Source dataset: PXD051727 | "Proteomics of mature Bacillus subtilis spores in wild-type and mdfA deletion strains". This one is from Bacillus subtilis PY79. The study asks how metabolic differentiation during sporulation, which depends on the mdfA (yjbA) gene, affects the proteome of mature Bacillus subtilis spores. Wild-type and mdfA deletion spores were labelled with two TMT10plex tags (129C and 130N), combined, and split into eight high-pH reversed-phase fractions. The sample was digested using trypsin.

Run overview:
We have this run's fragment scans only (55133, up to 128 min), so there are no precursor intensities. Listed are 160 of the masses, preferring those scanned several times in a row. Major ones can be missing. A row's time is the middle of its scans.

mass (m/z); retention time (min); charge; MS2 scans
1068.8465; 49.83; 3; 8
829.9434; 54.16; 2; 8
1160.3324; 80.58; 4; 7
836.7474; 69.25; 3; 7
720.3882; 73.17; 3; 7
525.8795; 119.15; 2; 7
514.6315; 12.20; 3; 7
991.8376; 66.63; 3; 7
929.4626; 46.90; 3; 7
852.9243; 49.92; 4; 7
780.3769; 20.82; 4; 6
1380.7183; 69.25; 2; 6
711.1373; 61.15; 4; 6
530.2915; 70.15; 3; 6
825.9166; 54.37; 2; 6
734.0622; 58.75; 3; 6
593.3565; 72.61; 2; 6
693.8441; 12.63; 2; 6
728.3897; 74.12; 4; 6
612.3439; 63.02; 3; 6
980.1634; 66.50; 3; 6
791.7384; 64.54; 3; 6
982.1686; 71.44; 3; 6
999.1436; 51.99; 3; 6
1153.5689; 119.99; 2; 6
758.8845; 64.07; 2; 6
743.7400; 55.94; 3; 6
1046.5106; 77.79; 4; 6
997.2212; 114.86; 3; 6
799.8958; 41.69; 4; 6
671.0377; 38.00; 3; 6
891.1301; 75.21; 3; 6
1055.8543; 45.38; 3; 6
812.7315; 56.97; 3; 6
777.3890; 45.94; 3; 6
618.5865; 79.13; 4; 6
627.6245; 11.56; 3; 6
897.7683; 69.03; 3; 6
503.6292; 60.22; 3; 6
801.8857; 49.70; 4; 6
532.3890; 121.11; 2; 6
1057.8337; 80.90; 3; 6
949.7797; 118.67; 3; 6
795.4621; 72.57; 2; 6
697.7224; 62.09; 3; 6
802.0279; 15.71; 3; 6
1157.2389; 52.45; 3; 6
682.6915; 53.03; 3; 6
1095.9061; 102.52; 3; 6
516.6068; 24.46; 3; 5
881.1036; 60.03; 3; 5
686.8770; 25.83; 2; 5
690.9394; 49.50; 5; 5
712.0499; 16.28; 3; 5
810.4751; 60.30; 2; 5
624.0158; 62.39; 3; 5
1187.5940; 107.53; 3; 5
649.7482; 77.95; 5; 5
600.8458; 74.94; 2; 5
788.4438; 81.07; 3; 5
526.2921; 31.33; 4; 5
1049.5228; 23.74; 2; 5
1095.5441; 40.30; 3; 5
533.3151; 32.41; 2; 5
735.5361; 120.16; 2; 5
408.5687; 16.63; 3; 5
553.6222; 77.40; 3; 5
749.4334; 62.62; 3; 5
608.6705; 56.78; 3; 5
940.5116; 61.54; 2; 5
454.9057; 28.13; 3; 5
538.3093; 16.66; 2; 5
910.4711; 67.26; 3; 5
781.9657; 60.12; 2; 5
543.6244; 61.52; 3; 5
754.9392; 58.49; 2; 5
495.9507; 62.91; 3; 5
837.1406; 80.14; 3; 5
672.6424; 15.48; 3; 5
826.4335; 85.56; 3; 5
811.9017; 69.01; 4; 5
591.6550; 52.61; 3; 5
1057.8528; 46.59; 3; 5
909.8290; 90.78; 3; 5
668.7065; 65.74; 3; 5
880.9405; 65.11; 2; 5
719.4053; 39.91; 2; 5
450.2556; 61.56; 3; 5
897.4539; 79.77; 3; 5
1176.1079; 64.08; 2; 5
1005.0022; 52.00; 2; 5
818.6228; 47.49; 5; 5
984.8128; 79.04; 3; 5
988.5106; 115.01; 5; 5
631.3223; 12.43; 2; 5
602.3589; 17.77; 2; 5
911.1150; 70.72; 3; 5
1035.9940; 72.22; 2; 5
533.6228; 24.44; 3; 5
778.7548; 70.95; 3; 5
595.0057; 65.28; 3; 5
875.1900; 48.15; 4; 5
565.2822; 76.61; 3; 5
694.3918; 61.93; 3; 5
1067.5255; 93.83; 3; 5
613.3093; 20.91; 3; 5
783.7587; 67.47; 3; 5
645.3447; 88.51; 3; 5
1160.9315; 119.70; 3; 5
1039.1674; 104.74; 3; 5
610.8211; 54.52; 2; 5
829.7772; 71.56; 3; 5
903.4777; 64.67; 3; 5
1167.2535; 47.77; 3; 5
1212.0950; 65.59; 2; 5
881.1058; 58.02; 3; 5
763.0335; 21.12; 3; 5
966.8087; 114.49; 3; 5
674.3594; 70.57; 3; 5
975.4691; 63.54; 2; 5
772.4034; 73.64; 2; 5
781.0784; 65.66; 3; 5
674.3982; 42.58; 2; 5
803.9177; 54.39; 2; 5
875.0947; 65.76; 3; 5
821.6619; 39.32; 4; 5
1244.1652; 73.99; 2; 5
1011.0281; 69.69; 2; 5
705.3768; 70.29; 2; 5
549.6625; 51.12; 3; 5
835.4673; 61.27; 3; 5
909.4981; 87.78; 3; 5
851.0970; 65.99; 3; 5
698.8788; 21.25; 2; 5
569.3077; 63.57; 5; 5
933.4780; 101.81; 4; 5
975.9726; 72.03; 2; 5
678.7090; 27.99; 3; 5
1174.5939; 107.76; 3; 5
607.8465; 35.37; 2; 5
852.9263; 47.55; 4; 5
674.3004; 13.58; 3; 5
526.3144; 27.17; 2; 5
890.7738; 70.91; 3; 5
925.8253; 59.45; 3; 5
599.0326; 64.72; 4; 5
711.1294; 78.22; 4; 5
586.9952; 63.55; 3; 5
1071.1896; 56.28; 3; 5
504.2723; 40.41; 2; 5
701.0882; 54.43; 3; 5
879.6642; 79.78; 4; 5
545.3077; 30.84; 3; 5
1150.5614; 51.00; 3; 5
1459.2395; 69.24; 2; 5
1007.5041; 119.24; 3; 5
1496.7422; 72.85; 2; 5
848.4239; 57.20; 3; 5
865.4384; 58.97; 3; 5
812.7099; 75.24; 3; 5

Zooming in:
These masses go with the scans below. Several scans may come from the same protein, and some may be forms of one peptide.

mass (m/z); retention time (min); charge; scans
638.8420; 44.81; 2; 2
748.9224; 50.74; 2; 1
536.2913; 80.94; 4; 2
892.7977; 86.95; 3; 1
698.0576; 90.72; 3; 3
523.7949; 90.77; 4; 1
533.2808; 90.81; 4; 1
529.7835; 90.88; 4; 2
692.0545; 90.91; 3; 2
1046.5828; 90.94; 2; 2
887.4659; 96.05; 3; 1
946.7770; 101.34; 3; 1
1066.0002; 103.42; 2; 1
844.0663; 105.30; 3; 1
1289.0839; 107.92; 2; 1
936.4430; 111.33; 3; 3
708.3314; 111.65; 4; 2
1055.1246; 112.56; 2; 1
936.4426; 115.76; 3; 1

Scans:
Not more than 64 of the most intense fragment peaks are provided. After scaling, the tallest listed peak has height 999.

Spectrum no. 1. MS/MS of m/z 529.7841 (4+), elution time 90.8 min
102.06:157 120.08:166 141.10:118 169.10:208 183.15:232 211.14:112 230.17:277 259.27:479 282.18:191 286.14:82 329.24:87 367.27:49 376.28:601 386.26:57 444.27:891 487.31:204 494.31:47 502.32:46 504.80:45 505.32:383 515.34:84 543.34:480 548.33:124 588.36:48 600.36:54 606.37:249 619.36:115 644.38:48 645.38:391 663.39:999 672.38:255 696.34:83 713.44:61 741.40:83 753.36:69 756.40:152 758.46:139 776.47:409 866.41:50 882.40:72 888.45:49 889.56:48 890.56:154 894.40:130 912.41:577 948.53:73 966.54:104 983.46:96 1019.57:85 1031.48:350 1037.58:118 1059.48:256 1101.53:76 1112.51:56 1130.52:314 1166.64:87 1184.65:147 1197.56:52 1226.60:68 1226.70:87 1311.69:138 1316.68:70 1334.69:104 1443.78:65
Annotation:
376.28 y1
505.32 y2
606.37 y3
663.39 y4
776.47 y5
889.56 y6
329.24 b1
444.27 b2
543.34 b3
672.38 b4
912.41 b6
1059.48 b7
1130.52 b8
487.31 y2-18
588.36 y3-18
645.38 y4-18
758.46 y5-18
741.40 b5-18
894.40 b6-18
1112.51 b8-18
515.34 a3
644.38 a4
1031.48 a7
141.10 internal AP-28
169.10 internal AP
183.15 internal PI-28
211.14 internal PI
282.18 internal API
102.06 imm(E)
120.08 imm(F)
230.17 cleaved tag
Proposed peptide: [TMT6plex]-VDVESEFAPIIGTEK[TMT6plex] + an aluminium ion in place of three protons (+23.958 Da) (site open)
Assignment confidence: highly likely

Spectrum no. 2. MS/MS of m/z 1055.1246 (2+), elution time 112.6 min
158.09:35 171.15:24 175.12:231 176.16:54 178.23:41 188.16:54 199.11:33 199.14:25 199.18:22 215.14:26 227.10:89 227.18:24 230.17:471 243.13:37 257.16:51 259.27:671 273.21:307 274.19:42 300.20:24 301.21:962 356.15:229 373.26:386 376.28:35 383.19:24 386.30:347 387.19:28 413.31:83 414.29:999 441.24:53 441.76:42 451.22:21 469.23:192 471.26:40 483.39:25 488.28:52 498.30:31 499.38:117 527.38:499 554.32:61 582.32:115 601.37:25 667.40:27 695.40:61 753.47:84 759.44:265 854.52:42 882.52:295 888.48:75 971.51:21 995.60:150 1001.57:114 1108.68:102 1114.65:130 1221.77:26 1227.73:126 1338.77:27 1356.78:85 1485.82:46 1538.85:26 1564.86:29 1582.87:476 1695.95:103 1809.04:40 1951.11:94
Annotation:
175.12 y1
274.19 y2
373.26 y3
488.28 y4
601.37 y5
759.44 y7
888.48 y8
1001.57 y9
1114.65 y10
1227.73 y11
1356.78 y12
1485.82 y13
1582.87 y14
1695.95 y15
1809.04 y16
301.21 b1
414.29 b2
527.38 b3
753.47 b5
882.52 b6
995.60 b7
1108.68 b8
1221.77 b9
158.09 y1-17
257.16 y2-17
471.26 y4-17
1338.77 y12-18
1564.86 y14-18
273.21 a1
386.30 a2
499.38 a3
854.52 a6
171.15 internal VV-28
199.11 internal PE-28
199.14 internal VV
199.18 internal IL-28
215.14 internal TI
227.10 internal PE
227.18 internal IL
243.13 internal EI
356.15 internal PEE
387.19 internal GTID
469.23 internal LPEE
582.32 internal PEEIL
695.40 internal PEEILL
230.17 cleaved tag
Proposed peptide: [TMT6plex]-AILPEEILLEGTIDVVR
Assignment confidence: almost certain

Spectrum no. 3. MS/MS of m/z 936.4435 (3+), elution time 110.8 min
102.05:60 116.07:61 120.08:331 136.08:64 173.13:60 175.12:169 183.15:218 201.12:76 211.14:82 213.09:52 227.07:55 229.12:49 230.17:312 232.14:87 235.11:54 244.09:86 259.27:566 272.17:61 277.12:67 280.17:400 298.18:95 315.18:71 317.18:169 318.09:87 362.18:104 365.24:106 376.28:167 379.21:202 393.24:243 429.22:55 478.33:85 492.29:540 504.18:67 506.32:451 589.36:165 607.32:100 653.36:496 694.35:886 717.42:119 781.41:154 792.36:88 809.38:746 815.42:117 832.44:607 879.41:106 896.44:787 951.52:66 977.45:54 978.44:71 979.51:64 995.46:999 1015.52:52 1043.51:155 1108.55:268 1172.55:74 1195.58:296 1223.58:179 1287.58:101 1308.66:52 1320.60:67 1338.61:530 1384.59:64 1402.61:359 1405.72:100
Annotation:
175.12 y1
232.14 y2
379.21 y3
492.29 y4
607.32 y5
694.35 y6
809.38 y7
995.46 y8
1108.55 y9
1195.58 y10
1308.66 y11
1405.72 y12
393.24 b1
506.32 b2
653.36 b3
781.41 b4
896.44 b5
1043.51 b6
1172.55 b7
1287.58 b8
1402.61 b9
362.18 y3-17
792.36 y7-17
977.45 y8-18
978.44 y8-17
589.36 b3-64
717.42 b4-64
832.44 b5-64
879.41 b5-17
979.51 b6-64
1223.58 b8-64
1338.61 b9-64
1384.59 b9-18
365.24 a1
478.33 a2
1015.52 a6
173.13 internal LS-28
183.15 internal PL-28
201.12 internal LS
211.14 internal PL
213.09 internal DP
229.12 internal DI
244.09 internal QD
277.12 internal FE
280.17 internal PLS-18
298.18 internal PLS
318.09 internal N[Deamidated]SD
504.18 internal WN[Deamidated]SD
102.05 imm(E)
120.08 imm(F)
136.08 imm(Y)
230.17 cleaved tag
Proposed peptide: [TMT6plex]-YLM[Oxidation]QDFEDDPLSIWN[Deamidated]SDIFGR
Assignment confidence: almost certain

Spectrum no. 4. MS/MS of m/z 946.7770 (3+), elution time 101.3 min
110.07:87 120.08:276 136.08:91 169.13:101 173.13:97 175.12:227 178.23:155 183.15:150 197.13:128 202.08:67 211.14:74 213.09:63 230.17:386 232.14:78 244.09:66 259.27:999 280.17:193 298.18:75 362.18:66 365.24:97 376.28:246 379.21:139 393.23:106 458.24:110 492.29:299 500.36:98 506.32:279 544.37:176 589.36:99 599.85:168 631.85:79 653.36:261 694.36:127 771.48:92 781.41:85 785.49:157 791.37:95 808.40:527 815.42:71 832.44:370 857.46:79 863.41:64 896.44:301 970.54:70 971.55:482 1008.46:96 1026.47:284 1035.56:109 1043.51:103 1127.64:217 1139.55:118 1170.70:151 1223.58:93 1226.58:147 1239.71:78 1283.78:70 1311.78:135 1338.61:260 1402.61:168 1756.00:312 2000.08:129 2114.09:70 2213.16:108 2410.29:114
Against scan 3, the neutral mass is about 31.00 Da heavier. Recurring here: that scan's b5, b6, b9, y1, y2, y3, y4 and y6. Moved by the same mass: that scan's y8 to 1026.47, y9 to 1139.55, y10 to 1226.58.
Annotation:
175.12 y1
232.14 y2
379.21 y3
492.29 y4
694.36 y6
808.40 y7
1026.47 y8
1139.55 y9
1226.58 y10
393.23 b1
506.32 b2
653.36 b3
781.41 b4
896.44 b5
1043.51 b6
1402.61 b9
362.18 y3-17
791.37 y7-17
1008.46 y8-18
589.36 b3-64
832.44 b5-64
1223.58 b8-64
1338.61 b9-64
365.24 a1
280.17 internal PLS-18
298.18 internal PLS
120.08 imm(F)
136.08 imm(Y)
230.17 cleaved tag
Proposed peptide: [TMT6plex]-YLM[Oxidation]QDFEDDPLSIW[Dioxidation]NSDIFGR
Assignment confidence: highly likely

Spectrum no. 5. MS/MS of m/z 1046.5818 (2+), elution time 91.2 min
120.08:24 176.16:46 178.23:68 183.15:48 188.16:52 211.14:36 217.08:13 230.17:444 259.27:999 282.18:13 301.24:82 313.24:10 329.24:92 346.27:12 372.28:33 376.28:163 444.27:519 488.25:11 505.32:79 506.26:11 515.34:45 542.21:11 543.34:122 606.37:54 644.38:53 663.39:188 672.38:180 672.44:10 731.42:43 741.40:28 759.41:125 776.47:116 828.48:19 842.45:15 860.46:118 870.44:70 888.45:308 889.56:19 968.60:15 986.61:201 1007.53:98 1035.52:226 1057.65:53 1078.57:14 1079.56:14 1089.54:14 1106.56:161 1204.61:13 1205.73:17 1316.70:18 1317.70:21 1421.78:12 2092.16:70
Against scan 1, the neutral mass is about 23.96 Da lighter. The peaks in common include that scan's b3, b4, y1, y2, y3, y4, y5 and y6. Moved by the same mass: that scan's b6 to 888.45, b7 to 1035.52, b8 to 1106.56.
Annotation:
376.28 y1
505.32 y2
606.37 y3
663.39 y4
776.47 y5
889.56 y6
986.61 y7
1057.65 y8
329.24 b1
444.27 b2
543.34 b3
672.38 b4
759.41 b5
888.45 b6
1035.52 b7
1106.56 b8
1316.70 b10
968.60 y7-18
741.40 b5-18
870.44 b6-18
301.24 a1
515.34 a3
644.38 a4
731.42 a5
860.46 a6
1007.53 a7
1078.57 a8
2092.16 parent
183.15 internal PI-28
211.14 internal PI
217.08 internal ES
282.18 internal API
120.08 imm(F)
230.17 cleaved tag
1317.70 b10+i
Proposed peptide: [TMT6plex]-VDVESEFAPIIGTEK[TMT6plex]
Assignment confidence: almost certain

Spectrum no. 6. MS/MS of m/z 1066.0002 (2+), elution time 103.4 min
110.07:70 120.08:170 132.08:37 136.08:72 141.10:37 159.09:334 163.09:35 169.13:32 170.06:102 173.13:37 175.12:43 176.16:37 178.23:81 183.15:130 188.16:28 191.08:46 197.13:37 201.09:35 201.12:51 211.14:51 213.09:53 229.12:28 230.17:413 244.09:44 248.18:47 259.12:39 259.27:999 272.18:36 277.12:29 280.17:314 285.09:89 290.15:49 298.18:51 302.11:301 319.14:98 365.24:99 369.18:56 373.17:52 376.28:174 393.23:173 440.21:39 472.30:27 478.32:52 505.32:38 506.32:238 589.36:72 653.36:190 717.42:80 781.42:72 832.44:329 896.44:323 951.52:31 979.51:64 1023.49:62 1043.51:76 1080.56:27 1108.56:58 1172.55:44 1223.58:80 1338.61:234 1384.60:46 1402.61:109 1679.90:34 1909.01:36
Compared with scan 3, the neutral mass is about 676.32 Da lighter. Recurring here: scan 3's b1, b2, b3, b4, b5, b6, b7 and b9. Shifted by that mass: that scan's y8 to 319.14 (y2 here).
Annotation:
319.14 y2
393.23 b1
506.32 b2
653.36 b3
781.42 b4
896.44 b5
1043.51 b6
1172.55 b7
1402.61 b9
302.11 y2-17
589.36 b3-64
717.42 b4-64
832.44 b5-64
979.51 b6-64
1108.56 b7-64
1223.58 b8-64
1338.61 b9-64
1384.60 b9-18
365.24 a1
478.32 a2
280.17 internal PLS-18
298.18 internal PLS
120.08 imm(F)
136.08 imm(Y)
159.09 imm(W)
230.17 cleaved tag
Proposed peptide: [TMT6plex]-YLM[Oxidation]QDFEDDPLSIWN
Assignment confidence: almost certain

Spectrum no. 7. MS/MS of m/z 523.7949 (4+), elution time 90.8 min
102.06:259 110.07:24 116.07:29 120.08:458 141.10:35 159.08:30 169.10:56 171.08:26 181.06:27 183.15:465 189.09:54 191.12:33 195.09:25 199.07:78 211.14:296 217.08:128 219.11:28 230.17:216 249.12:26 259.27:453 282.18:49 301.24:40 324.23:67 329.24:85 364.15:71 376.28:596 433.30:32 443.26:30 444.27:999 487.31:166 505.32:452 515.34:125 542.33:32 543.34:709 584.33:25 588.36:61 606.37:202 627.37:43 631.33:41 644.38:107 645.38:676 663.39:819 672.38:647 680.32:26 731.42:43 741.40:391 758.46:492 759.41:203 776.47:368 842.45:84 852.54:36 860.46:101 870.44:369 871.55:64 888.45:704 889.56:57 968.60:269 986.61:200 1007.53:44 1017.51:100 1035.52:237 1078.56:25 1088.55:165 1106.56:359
Same neutral mass as scan 5, in a different charge state and at about the same time. Recurring here: that scan's b8, y1, y2, y3, y4, y5, y6 and y7.
Annotation:
376.28 y1
505.32 y2
606.37 y3
663.39 y4
776.47 y5
889.56 y6
986.61 y7
329.24 b1
444.27 b2
543.34 b3
672.38 b4
759.41 b5
888.45 b6
1035.52 b7
1106.56 b8
487.31 y2-18
588.36 y3-18
645.38 y4-18
758.46 y5-18
871.55 y6-18
968.60 y7-18
741.40 b5-18
870.44 b6-18
1017.51 b7-18
1088.55 b8-18
301.24 a1
515.34 a3
644.38 a4
731.42 a5
860.46 a6
1007.53 a7
1078.56 a8
141.10 internal AP-28
159.08 internal GT
169.10 internal AP
183.15 internal PI-28
189.09 internal ES-28
191.12 internal FA-28
199.07 internal ES-18
211.14 internal PI
217.08 internal ES
219.11 internal FA
282.18 internal API
324.23 internal PII
364.15 internal SEF
102.06 imm(E)
120.08 imm(F)
230.17 cleaved tag
Proposed peptide: [TMT6plex]-VDVESEFAPIIGTEK[TMT6plex]
Assignment confidence: almost certain

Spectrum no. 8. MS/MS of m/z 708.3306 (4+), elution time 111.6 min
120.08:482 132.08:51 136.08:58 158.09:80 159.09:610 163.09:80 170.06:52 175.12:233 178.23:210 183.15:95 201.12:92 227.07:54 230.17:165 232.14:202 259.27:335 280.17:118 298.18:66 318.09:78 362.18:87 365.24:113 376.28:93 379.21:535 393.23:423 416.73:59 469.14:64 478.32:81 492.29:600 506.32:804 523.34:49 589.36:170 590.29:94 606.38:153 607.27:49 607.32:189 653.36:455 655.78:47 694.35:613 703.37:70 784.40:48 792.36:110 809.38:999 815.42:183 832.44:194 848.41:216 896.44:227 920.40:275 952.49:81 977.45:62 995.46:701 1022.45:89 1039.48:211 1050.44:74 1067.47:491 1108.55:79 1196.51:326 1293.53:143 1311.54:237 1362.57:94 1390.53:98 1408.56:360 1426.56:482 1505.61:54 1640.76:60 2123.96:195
Relative to scan 4, this peptide measures about 8.02 Da lighter. The peaks in common include scan 4's b1, b2, b3, y1, y2, y3, y4 and y6.
Annotation:
175.12 y1
232.14 y2
379.21 y3
492.29 y4
607.32 y5
694.35 y6
393.23 b1
506.32 b2
653.36 b3
920.40 b5
1067.47 b6
1196.51 b7
1311.54 b8
1426.56 b9
158.09 y1-17
362.18 y3-17
590.29 y5-17
977.45 y8-17
809.38 y14-17^2
589.36 b3-64
1050.44 b6-17
1293.53 b8-18
1362.57 b9-64
1408.56 b9-18
1505.61 b10-18
365.24 a1
478.32 a2
1039.48 a6
201.12 internal LS
280.17 internal PLS-18
298.18 internal PLS
120.08 imm(F)
136.08 imm(Y)
159.09 imm(W)
230.17 cleaved tag
Proposed peptide: [TMT6plex]-YLM[Oxidation]QDFEDDPLSIWNSDIFGR with an aluminium ion in place of three protons (+23.958 Da) (unlocalised)
Assignment confidence: highly likely

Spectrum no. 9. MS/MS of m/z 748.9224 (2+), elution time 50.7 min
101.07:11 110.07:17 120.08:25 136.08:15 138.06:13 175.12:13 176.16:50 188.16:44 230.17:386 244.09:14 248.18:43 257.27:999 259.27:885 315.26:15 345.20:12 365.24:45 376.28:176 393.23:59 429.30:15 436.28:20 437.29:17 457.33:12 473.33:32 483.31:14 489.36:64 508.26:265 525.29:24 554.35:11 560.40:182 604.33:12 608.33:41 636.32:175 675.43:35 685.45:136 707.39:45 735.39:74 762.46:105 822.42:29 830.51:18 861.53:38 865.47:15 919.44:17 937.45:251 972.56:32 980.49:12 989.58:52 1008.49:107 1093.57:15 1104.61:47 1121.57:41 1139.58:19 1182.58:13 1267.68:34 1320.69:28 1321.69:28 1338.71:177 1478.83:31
Annotation:
376.28 y1
489.36 y2
560.40 y3
675.43 y4
762.46 y5
861.53 y6
989.58 y7
1104.61 y8
393.23 b1
508.26 b2
636.32 b3
735.39 b4
822.42 b5
937.45 b6
1008.49 b7
1121.57 b8
972.56 y7-17
919.44 b6-18
365.24 a1
608.33 a3
707.39 a4
980.49 a7
1093.57 a8
101.07 imm(Q)
136.08 imm(Y)
230.17 cleaved tag
Proposed peptide: [TMT6plex]-YDQVSDALK[TMT6plex]
Assignment confidence: almost certain

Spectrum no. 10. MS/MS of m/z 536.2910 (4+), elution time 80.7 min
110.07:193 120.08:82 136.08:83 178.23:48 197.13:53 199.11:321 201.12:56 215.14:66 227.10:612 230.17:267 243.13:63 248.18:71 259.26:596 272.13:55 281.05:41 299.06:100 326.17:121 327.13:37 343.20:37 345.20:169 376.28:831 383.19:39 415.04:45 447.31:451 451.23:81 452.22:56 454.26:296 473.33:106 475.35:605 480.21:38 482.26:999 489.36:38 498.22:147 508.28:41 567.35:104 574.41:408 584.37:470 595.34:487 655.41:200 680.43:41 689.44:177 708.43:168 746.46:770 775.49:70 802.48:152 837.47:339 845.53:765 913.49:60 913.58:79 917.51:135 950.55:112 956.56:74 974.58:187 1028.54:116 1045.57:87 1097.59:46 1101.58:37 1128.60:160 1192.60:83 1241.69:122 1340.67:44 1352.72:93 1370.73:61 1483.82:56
Annotation:
376.28 y1
447.31 y2
584.37 y3
655.41 y4
802.48 y5
917.51 y6
1045.57 y7
1192.60 y8
345.20 b1
482.26 b2
595.34 b3
708.43 b4
837.47 b5
950.55 b6
1097.59 b7
1340.67 b9
1028.54 y7-17
1128.60 y8-64
1241.69 y9-64
1370.73 y10-64
1483.82 y11-64
454.26 a2
567.35 a3
680.43 a4
215.14 internal LE-28
243.13 internal LE
110.07 imm(H)
120.08 imm(F)
230.17 cleaved tag
Proposed peptide: [TMT6plex]-DHLLELM[Oxidation]QDFAHAK[TMT6plex]
Assignment confidence: almost certain

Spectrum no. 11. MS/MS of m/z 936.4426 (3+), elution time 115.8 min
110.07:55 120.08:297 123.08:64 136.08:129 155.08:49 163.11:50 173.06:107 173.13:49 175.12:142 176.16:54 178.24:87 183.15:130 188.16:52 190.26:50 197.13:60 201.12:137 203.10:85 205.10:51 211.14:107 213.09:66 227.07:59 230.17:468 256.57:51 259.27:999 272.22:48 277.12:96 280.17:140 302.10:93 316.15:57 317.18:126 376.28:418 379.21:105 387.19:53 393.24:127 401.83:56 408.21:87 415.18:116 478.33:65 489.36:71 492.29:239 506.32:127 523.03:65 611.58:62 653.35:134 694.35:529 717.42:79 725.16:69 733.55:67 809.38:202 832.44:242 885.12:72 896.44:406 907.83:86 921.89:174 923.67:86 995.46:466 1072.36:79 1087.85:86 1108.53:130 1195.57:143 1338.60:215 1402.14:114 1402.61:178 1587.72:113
Same precursor as scan 3, but 5 min later. The peaks in common include scan 3's y1, y3, y4, y6, y7, y8, y9 and y10.
Annotation:
175.12 y1
379.21 y3
492.29 y4
694.35 y6
809.38 y7
995.46 y8
1108.53 y9
1195.57 y10
393.24 b1
506.32 b2
653.35 b3
896.44 b5
1402.61 b9
717.42 b4-64
832.44 b5-64
478.33 a2
316.15 internal SDI
120.08 imm(F)
136.08 imm(Y)
230.17 cleaved tag
Proposed peptide: [TMT6plex]-YLM[Oxidation]QDFEDDPLSIWN[Deamidated]SDIFGR
Assignment confidence: almost certain

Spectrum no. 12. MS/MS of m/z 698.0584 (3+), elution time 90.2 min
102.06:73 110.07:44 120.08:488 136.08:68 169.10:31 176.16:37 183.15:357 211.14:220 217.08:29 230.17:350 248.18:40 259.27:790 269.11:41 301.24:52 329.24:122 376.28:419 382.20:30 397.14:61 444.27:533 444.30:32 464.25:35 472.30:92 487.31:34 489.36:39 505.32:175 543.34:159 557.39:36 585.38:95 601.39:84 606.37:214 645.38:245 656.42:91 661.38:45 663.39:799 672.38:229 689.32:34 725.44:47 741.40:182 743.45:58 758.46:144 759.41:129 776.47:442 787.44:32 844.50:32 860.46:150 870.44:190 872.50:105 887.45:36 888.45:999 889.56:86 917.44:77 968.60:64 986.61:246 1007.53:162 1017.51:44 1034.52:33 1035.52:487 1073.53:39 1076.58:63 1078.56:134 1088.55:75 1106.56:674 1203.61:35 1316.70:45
The same neutral mass as scan 7, at another charge. Recurring here: that scan's b8, y1, y2, y3, y4, y5, y6 and y7.
Annotation:
376.28 y1
505.32 y2
606.37 y3
663.39 y4
776.47 y5
889.56 y6
986.61 y7
329.24 b1
444.27 b2
543.34 b3
672.38 b4
759.41 b5
888.45 b6
1035.52 b7
1106.56 b8
1203.61 b9
1316.70 b10
487.31 y2-18
645.38 y4-18
758.46 y5-18
968.60 y7-18
741.40 b5-18
870.44 b6-18
1017.51 b7-18
1088.55 b8-18
301.24 a1
860.46 a6
1007.53 a7
1078.56 a8
169.10 internal AP
183.15 internal PI-28
211.14 internal PI
217.08 internal ES
102.06 imm(E)
120.08 imm(F)
230.17 cleaved tag
Proposed peptide: [TMT6plex]-VDVESEFAPIIGTEK[TMT6plex]
Assignment confidence: almost certain

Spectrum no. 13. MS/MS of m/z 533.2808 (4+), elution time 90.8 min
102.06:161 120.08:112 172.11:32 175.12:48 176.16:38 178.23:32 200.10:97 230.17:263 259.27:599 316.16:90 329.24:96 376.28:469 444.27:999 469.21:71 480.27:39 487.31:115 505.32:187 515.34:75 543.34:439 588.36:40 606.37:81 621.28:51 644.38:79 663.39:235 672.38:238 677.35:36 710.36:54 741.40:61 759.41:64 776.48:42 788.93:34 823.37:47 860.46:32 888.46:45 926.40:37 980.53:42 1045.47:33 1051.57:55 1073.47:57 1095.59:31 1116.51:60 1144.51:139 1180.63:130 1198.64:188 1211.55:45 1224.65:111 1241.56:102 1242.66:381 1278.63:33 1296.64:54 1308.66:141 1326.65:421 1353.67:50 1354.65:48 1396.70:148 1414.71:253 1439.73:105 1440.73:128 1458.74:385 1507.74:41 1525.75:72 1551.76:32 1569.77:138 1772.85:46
Relative to scan 12, the neutral mass is about 37.94 Da heavier. The peaks in common include scan 12's b3, b4, b5, y1, y2, y3, y4 and y5. Shifted by that mass: scan 12's b6 to 926.40, b7 to 1073.47, b8 to 1144.51, b9 to 1241.56, b10 to 1354.65.
Annotation:
376.28 y1
505.32 y2
606.37 y3
663.39 y4
776.48 y5
1458.74 y11
329.24 b1
444.27 b2
543.34 b3
672.38 b4
759.41 b5
926.40 b6
1073.47 b7
1144.51 b8
1241.56 b9
1354.65 b10
487.31 y2-18
588.36 y3-18
677.35 y10-18^2
1440.73 y11-18
1569.77 y12-18
741.40 b5-18
515.34 a3
644.38 a4
1045.47 a7
1116.51 a8
1326.65 a10
102.06 imm(E)
120.08 imm(F)
230.17 cleaved tag
Proposed peptide: [TMT6plex]-VDVESEFAPIIGTEK[TMT6plex], carrying a calcium ion in place of two protons (+37.947 Da) at an undetermined site
Assignment confidence: highly likely

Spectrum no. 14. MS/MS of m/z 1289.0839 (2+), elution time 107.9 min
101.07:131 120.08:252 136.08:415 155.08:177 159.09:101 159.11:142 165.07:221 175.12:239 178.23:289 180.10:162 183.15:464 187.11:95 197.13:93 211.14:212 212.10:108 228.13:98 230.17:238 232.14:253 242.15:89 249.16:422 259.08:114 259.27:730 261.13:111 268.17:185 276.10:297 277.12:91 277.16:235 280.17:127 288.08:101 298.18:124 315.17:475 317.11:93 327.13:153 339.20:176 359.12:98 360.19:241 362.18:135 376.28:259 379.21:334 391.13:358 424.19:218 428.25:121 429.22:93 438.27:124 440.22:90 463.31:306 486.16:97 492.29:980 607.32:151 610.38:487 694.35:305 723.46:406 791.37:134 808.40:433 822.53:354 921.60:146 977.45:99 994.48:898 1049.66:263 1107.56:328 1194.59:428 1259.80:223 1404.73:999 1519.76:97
Against scan 11, the neutral mass is about 230.15 Da lighter. Shared peaks include scan 11's y1, y3, y4 and y6.
Annotation:
175.12 y1
232.14 y2
379.21 y3
492.29 y4
607.32 y5
694.35 y6
808.40 y7
994.48 y8
1107.56 y9
1194.59 y10
1404.73 y12
1519.76 y13
277.16 b2
424.19 b3
362.18 y3-17
791.37 y7-17
977.45 y8-17
360.19 b3-64
249.16 a2
183.15 internal PL-28
211.14 internal PL
261.13 internal LM[Oxidation]
276.10 internal M[Oxidation]Q
277.12 internal FE
280.17 internal PLS-18
298.18 internal PLS
317.11 internal NSD
391.13 internal M[Oxidation]QD
101.07 imm(Q)
120.08 imm(F)
136.08 imm(Y)
159.09 imm(W)
Proposed peptide: YLM[Oxidation]QDFEDDPLSIWNSDIFGR
Assignment confidence: almost certain

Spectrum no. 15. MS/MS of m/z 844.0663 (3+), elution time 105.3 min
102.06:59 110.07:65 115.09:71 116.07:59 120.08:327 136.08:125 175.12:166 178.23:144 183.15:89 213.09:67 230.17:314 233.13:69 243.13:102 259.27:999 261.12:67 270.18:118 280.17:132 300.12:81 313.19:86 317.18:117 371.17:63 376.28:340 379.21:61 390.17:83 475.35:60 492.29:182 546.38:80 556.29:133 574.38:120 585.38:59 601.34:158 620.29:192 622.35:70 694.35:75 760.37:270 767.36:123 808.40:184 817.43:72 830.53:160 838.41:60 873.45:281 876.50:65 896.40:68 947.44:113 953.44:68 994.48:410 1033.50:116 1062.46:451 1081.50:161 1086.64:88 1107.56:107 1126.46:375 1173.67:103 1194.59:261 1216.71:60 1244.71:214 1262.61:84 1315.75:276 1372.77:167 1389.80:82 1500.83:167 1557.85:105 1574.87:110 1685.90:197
Compared with scan 14, this peptide measures about 46.98 Da lighter. Recurring here: that scan's y1, y3, y4, y6, y7, y8, y9 and y10.
Annotation:
175.12 y1
379.21 y3
492.29 y4
694.35 y6
808.40 y7
994.48 y8
1107.56 y9
1194.59 y10
620.29 b3
767.36 b4
896.40 b5
1126.46 b7
947.44 y16-17^2
556.29 b3-64
1062.46 b7-64
102.06 imm(E)
120.08 imm(F)
230.17 cleaved tag
Proposed peptide: [TMT6plex]-M[Oxidation]QDFEDDPLSIWNSDIFGR
Assignment confidence: almost certain

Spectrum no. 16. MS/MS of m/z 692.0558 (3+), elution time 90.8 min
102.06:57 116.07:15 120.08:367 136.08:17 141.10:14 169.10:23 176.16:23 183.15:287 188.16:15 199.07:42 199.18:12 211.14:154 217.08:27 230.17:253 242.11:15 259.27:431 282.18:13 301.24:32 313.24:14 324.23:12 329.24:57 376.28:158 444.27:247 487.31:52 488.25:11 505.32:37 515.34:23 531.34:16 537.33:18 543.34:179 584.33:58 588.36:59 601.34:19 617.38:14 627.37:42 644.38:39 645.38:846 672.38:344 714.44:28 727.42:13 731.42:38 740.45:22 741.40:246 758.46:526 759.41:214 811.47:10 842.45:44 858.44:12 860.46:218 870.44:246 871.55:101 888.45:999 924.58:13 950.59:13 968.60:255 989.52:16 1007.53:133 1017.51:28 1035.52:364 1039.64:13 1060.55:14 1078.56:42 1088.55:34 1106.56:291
Relative to scan 5, the neutral mass is about 18.00 Da lighter. Shared peaks include that scan's b3, b4, b5, b6, b7, b8, y1 and y2. Moved by the same mass: that scan's y3 to 588.36, y4 to 645.38, y5 to 758.46, y6 to 871.55, y7 to 968.60.
Annotation:
376.28 y1
505.32 y2
588.36 y3
645.38 y4
758.46 y5
871.55 y6
968.60 y7
1039.64 y8
329.24 b1
444.27 b2
543.34 b3
672.38 b4
759.41 b5
888.45 b6
1035.52 b7
1106.56 b8
487.31 y2-18
627.37 y4-18
740.45 y5-18
950.59 y7-18
741.40 b5-18
870.44 b6-18
1017.51 b7-18
1088.55 b8-18
301.24 a1
515.34 a3
644.38 a4
731.42 a5
860.46 a6
1007.53 a7
1078.56 a8
141.10 internal AP-28
169.10 internal AP
183.15 internal PI-28
199.07 internal ES-18
211.14 internal PI
217.08 internal ES
282.18 internal API
324.23 internal PII
102.06 imm(E)
120.08 imm(F)
230.17 cleaved tag
Proposed peptide: [TMT6plex]-VDVESEFAPIIGT[Dehydrated]EK[TMT6plex]
Assignment confidence: more likely than not
Could also be: [TMT6plex]-VDVESEFAPIIGTE[Dehydrated]K[TMT6plex] (less likely)

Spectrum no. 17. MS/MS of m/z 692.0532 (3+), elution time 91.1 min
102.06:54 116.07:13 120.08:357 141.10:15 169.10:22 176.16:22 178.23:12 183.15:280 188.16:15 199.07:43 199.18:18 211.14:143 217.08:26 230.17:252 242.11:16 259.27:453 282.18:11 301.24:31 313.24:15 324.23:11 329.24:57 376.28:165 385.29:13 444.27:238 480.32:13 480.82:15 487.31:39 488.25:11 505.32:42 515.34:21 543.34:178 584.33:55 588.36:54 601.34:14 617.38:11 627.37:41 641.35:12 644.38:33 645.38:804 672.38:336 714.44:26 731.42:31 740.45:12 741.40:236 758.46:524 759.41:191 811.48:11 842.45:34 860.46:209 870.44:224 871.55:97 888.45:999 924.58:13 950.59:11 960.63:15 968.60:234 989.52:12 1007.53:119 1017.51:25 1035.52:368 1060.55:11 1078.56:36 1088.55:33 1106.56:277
Against scan 5, the neutral mass is about 18.01 Da lighter. The peaks in common include scan 5's b3, b4, b5, b6, b7, b8, y1 and y2. Shifted by that mass: scan 5's y3 to 588.36, y4 to 645.38, y5 to 758.46, y6 to 871.55, y7 to 968.60.
Annotation:
376.28 y1
505.32 y2
588.36 y3
645.38 y4
758.46 y5
871.55 y6
968.60 y7
329.24 b1
444.27 b2
543.34 b3
672.38 b4
759.41 b5
888.45 b6
1035.52 b7
1106.56 b8
487.31 y2-18
627.37 y4-18
740.45 y5-18
950.59 y7-18
741.40 b5-18
870.44 b6-18
1017.51 b7-18
1088.55 b8-18
301.24 a1
515.34 a3
644.38 a4
731.42 a5
860.46 a6
1007.53 a7
1078.56 a8
141.10 internal AP-28
169.10 internal AP
183.15 internal PI-28
199.07 internal ES-18
211.14 internal PI
217.08 internal ES
282.18 internal API
324.23 internal PII
102.06 imm(E)
120.08 imm(F)
230.17 cleaved tag
Proposed peptide: [TMT6plex]-VDVESEFAPIIGT[Dehydrated]EK[TMT6plex]
Assignment confidence: highly likely

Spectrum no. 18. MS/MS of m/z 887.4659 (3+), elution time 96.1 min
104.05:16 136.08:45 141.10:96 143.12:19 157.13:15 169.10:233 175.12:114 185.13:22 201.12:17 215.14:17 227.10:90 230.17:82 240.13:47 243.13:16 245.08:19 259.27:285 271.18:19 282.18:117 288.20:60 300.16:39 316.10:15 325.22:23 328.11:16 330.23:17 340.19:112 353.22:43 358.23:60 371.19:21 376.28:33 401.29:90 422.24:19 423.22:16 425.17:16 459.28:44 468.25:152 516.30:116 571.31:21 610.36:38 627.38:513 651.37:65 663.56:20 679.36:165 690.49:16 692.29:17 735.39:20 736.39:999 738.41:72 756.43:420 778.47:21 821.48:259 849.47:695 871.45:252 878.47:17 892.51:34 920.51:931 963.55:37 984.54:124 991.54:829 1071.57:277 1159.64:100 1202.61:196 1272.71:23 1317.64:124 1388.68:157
Annotation:
175.12 y1
288.20 y2
401.29 y3
627.38 y5
756.43 y6
871.45 y7
984.54 y8
1071.57 y9
1202.61 y10
1317.64 y11
1388.68 y12
358.23 b1
459.28 b2
516.30 b3
679.36 b4
736.39 b5
849.47 b6
920.51 b7
991.54 b8
1159.64 b10
1272.71 b11
271.18 y2-17
610.36 y5-17
738.41 y6-18
330.23 a1
651.37 a4
821.48 a6
892.51 a7
963.55 a8
141.10 internal AP-28
157.13 internal IA-28
169.10 internal AP
185.13 internal IA
201.12 internal SL
215.14 internal EI-28
227.10 internal EP
240.13 internal AAP
243.13 internal EI
245.08 internal DE
282.18 internal PAL
300.16 internal LAD
340.19 internal PEI
353.22 internal IAAP
371.19 internal ALAD
468.25 internal PALAD
104.05 imm(M)
136.08 imm(Y)
230.17 cleaved tag
Proposed peptide: [TMT6plex]-QTGYGIAAPALADMSLDEPEIIR
Assignment confidence: almost certain

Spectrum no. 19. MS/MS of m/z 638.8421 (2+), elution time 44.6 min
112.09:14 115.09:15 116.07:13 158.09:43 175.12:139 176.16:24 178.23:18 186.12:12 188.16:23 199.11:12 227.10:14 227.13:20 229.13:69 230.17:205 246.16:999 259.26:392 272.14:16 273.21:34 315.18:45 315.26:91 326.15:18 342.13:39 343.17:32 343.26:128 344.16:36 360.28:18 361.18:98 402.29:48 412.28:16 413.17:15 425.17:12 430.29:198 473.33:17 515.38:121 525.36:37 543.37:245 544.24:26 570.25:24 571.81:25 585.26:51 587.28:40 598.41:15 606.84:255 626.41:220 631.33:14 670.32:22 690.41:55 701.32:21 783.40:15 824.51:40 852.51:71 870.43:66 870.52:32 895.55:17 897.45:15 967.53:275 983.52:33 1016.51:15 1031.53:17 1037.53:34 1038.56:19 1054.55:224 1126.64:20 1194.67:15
Annotation:
175.12 y1
246.16 y2
361.18 y3
587.28 y5
343.26 b1
430.29 b2
543.37 b3
690.41 b4
1031.53 b7
158.09 y1-17
229.13 y2-17
343.17 y3-18
344.16 y3-17
570.25 y5-17
670.32 y6-64
783.40 y7-64
870.43 y8-64
412.28 b2-18
525.36 b3-18
626.41 b4-64
852.51 b6-64
967.53 b7-64
315.26 a1
402.29 a2
515.38 a3
606.84 parent-64^2
199.11 internal PE-28
227.10 internal PE
342.13 internal PEN[Deamidated]
413.17 internal PEN[Deamidated]A
112.09 imm(R-17)
230.17 cleaved tag
Proposed peptide: [TMT6plex]-LSLM[Oxidation]PEN[Deamidated]AR
Assignment confidence: almost certain

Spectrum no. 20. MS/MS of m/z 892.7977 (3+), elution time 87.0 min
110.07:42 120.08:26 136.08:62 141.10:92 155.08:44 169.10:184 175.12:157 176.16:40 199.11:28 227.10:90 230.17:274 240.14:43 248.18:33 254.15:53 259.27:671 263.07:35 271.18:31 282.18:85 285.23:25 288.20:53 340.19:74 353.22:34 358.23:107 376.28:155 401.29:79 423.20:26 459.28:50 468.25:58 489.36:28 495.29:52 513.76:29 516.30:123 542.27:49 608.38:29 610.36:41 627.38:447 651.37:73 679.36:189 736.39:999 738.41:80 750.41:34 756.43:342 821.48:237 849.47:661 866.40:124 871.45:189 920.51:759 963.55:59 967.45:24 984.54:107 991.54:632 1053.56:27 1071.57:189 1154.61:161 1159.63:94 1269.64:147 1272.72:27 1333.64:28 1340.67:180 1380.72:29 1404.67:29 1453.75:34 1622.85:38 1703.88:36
Relative to scan 18, this peptide measures about 16.00 Da heavier. Recurring here: scan 18's y1, y2, y3, y5, y6, y7, y8 and y9. Shifted by that mass: that scan's y11 to 1333.64, y12 to 1404.67.
Annotation:
175.12 y1
288.20 y2
401.29 y3
627.38 y5
756.43 y6
871.45 y7
984.54 y8
1071.57 y9
1333.64 y11
1404.67 y12
358.23 b1
459.28 b2
516.30 b3
679.36 b4
736.39 b5
849.47 b6
920.51 b7
991.54 b8
1159.63 b10
1272.72 b11
271.18 y2-17
610.36 y5-17
738.41 y6-18
1053.56 y9-18
1154.61 y10-64
1269.64 y11-64
1340.67 y12-64
1453.75 y13-64
651.37 a4
821.48 a6
963.55 a8
141.10 internal AP-28
169.10 internal AP
199.11 internal EP-28
227.10 internal EP
240.14 internal AAP
263.07 internal DM[Oxidation]
282.18 internal PAL
340.19 internal PEI
353.22 internal IAAP
468.25 internal PALAD
136.08 imm(Y)
230.17 cleaved tag
Proposed peptide: [TMT6plex]-QTGYGIAAPALADM[Oxidation]SLDEPEIIR
Assignment confidence: almost certain

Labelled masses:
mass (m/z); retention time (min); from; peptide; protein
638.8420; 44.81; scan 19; [TMT6plex]-LSLM[Oxidation]PEN[Deamidated]AR; spoIVA
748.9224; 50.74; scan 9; [TMT6plex]-YDQVSDALK[TMT6plex]; spoIVA
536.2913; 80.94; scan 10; [TMT6plex]-DHLLELM[Oxidation]QDFAHAK[TMT6plex]; spoIVA
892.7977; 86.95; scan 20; [TMT6plex]-QTGYGIAAPALADM[Oxidation]SLDEPEIIR; spoIVA
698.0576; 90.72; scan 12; [TMT6plex]-VDVESEFAPIIGTEK[TMT6plex]; spoIVA
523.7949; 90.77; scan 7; [TMT6plex]-VDVESEFAPIIGTEK[TMT6plex]; spoIVA
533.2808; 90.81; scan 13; [TMT6plex]-VDVESEFAPIIGTEK[TMT6plex] with a calcium ion in place of two protons (+37.947 Da) (unlocalised); spoIVA
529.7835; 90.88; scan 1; [TMT6plex]-VDVESEFAPIIGTEK[TMT6plex], carrying an aluminium ion in place of three protons (+23.958 Da) at an undetermined site; spoIVA
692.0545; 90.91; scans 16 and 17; [TMT6plex]-VDVESEFAPIIGT[Dehydrated]EK[TMT6plex]; spoIVA
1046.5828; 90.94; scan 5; [TMT6plex]-VDVESEFAPIIGTEK[TMT6plex]; spoIVA
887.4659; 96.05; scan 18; [TMT6plex]-QTGYGIAAPALADMSLDEPEIIR; spoIVA
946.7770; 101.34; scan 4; [TMT6plex]-YLM[Oxidation]QDFEDDPLSIW[Dioxidation]NSDIFGR; spoIVA
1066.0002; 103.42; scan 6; [TMT6plex]-YLM[Oxidation]QDFEDDPLSIWN; spoIVA
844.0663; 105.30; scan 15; [TMT6plex]-M[Oxidation]QDFEDDPLSIWNSDIFGR; spoIVA
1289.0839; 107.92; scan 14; YLM[Oxidation]QDFEDDPLSIWNSDIFGR; spoIVA
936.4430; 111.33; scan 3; [TMT6plex]-YLM[Oxidation]QDFEDDPLSIWN[Deamidated]SDIFGR; spoIVA
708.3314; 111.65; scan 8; [TMT6plex]-YLM[Oxidation]QDFEDDPLSIWNSDIFGR with an aluminium ion in place of three protons (+23.958 Da); the site is not settled; spoIVA
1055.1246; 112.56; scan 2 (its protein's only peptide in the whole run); [TMT6plex]-AILPEEILLEGTIDVVR; yqfC (rests on one peptide)
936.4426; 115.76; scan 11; [TMT6plex]-YLM[Oxidation]QDFEDDPLSIWN[Deamidated]SDIFGR; spoIVA

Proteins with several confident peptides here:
- Scans 1, 3, 4, 5, 6, 7, 8, 9, 10, 11, 12, 13, 14, 15, 16, 17, 18, 19 and 20: 8 peptides of Stage IV sporulation protein A (spoIVA, P35149). These scans cover residues 334-347, 350-358, 362-384, 405-419, 427-447 and 461-469 of its 492 residues.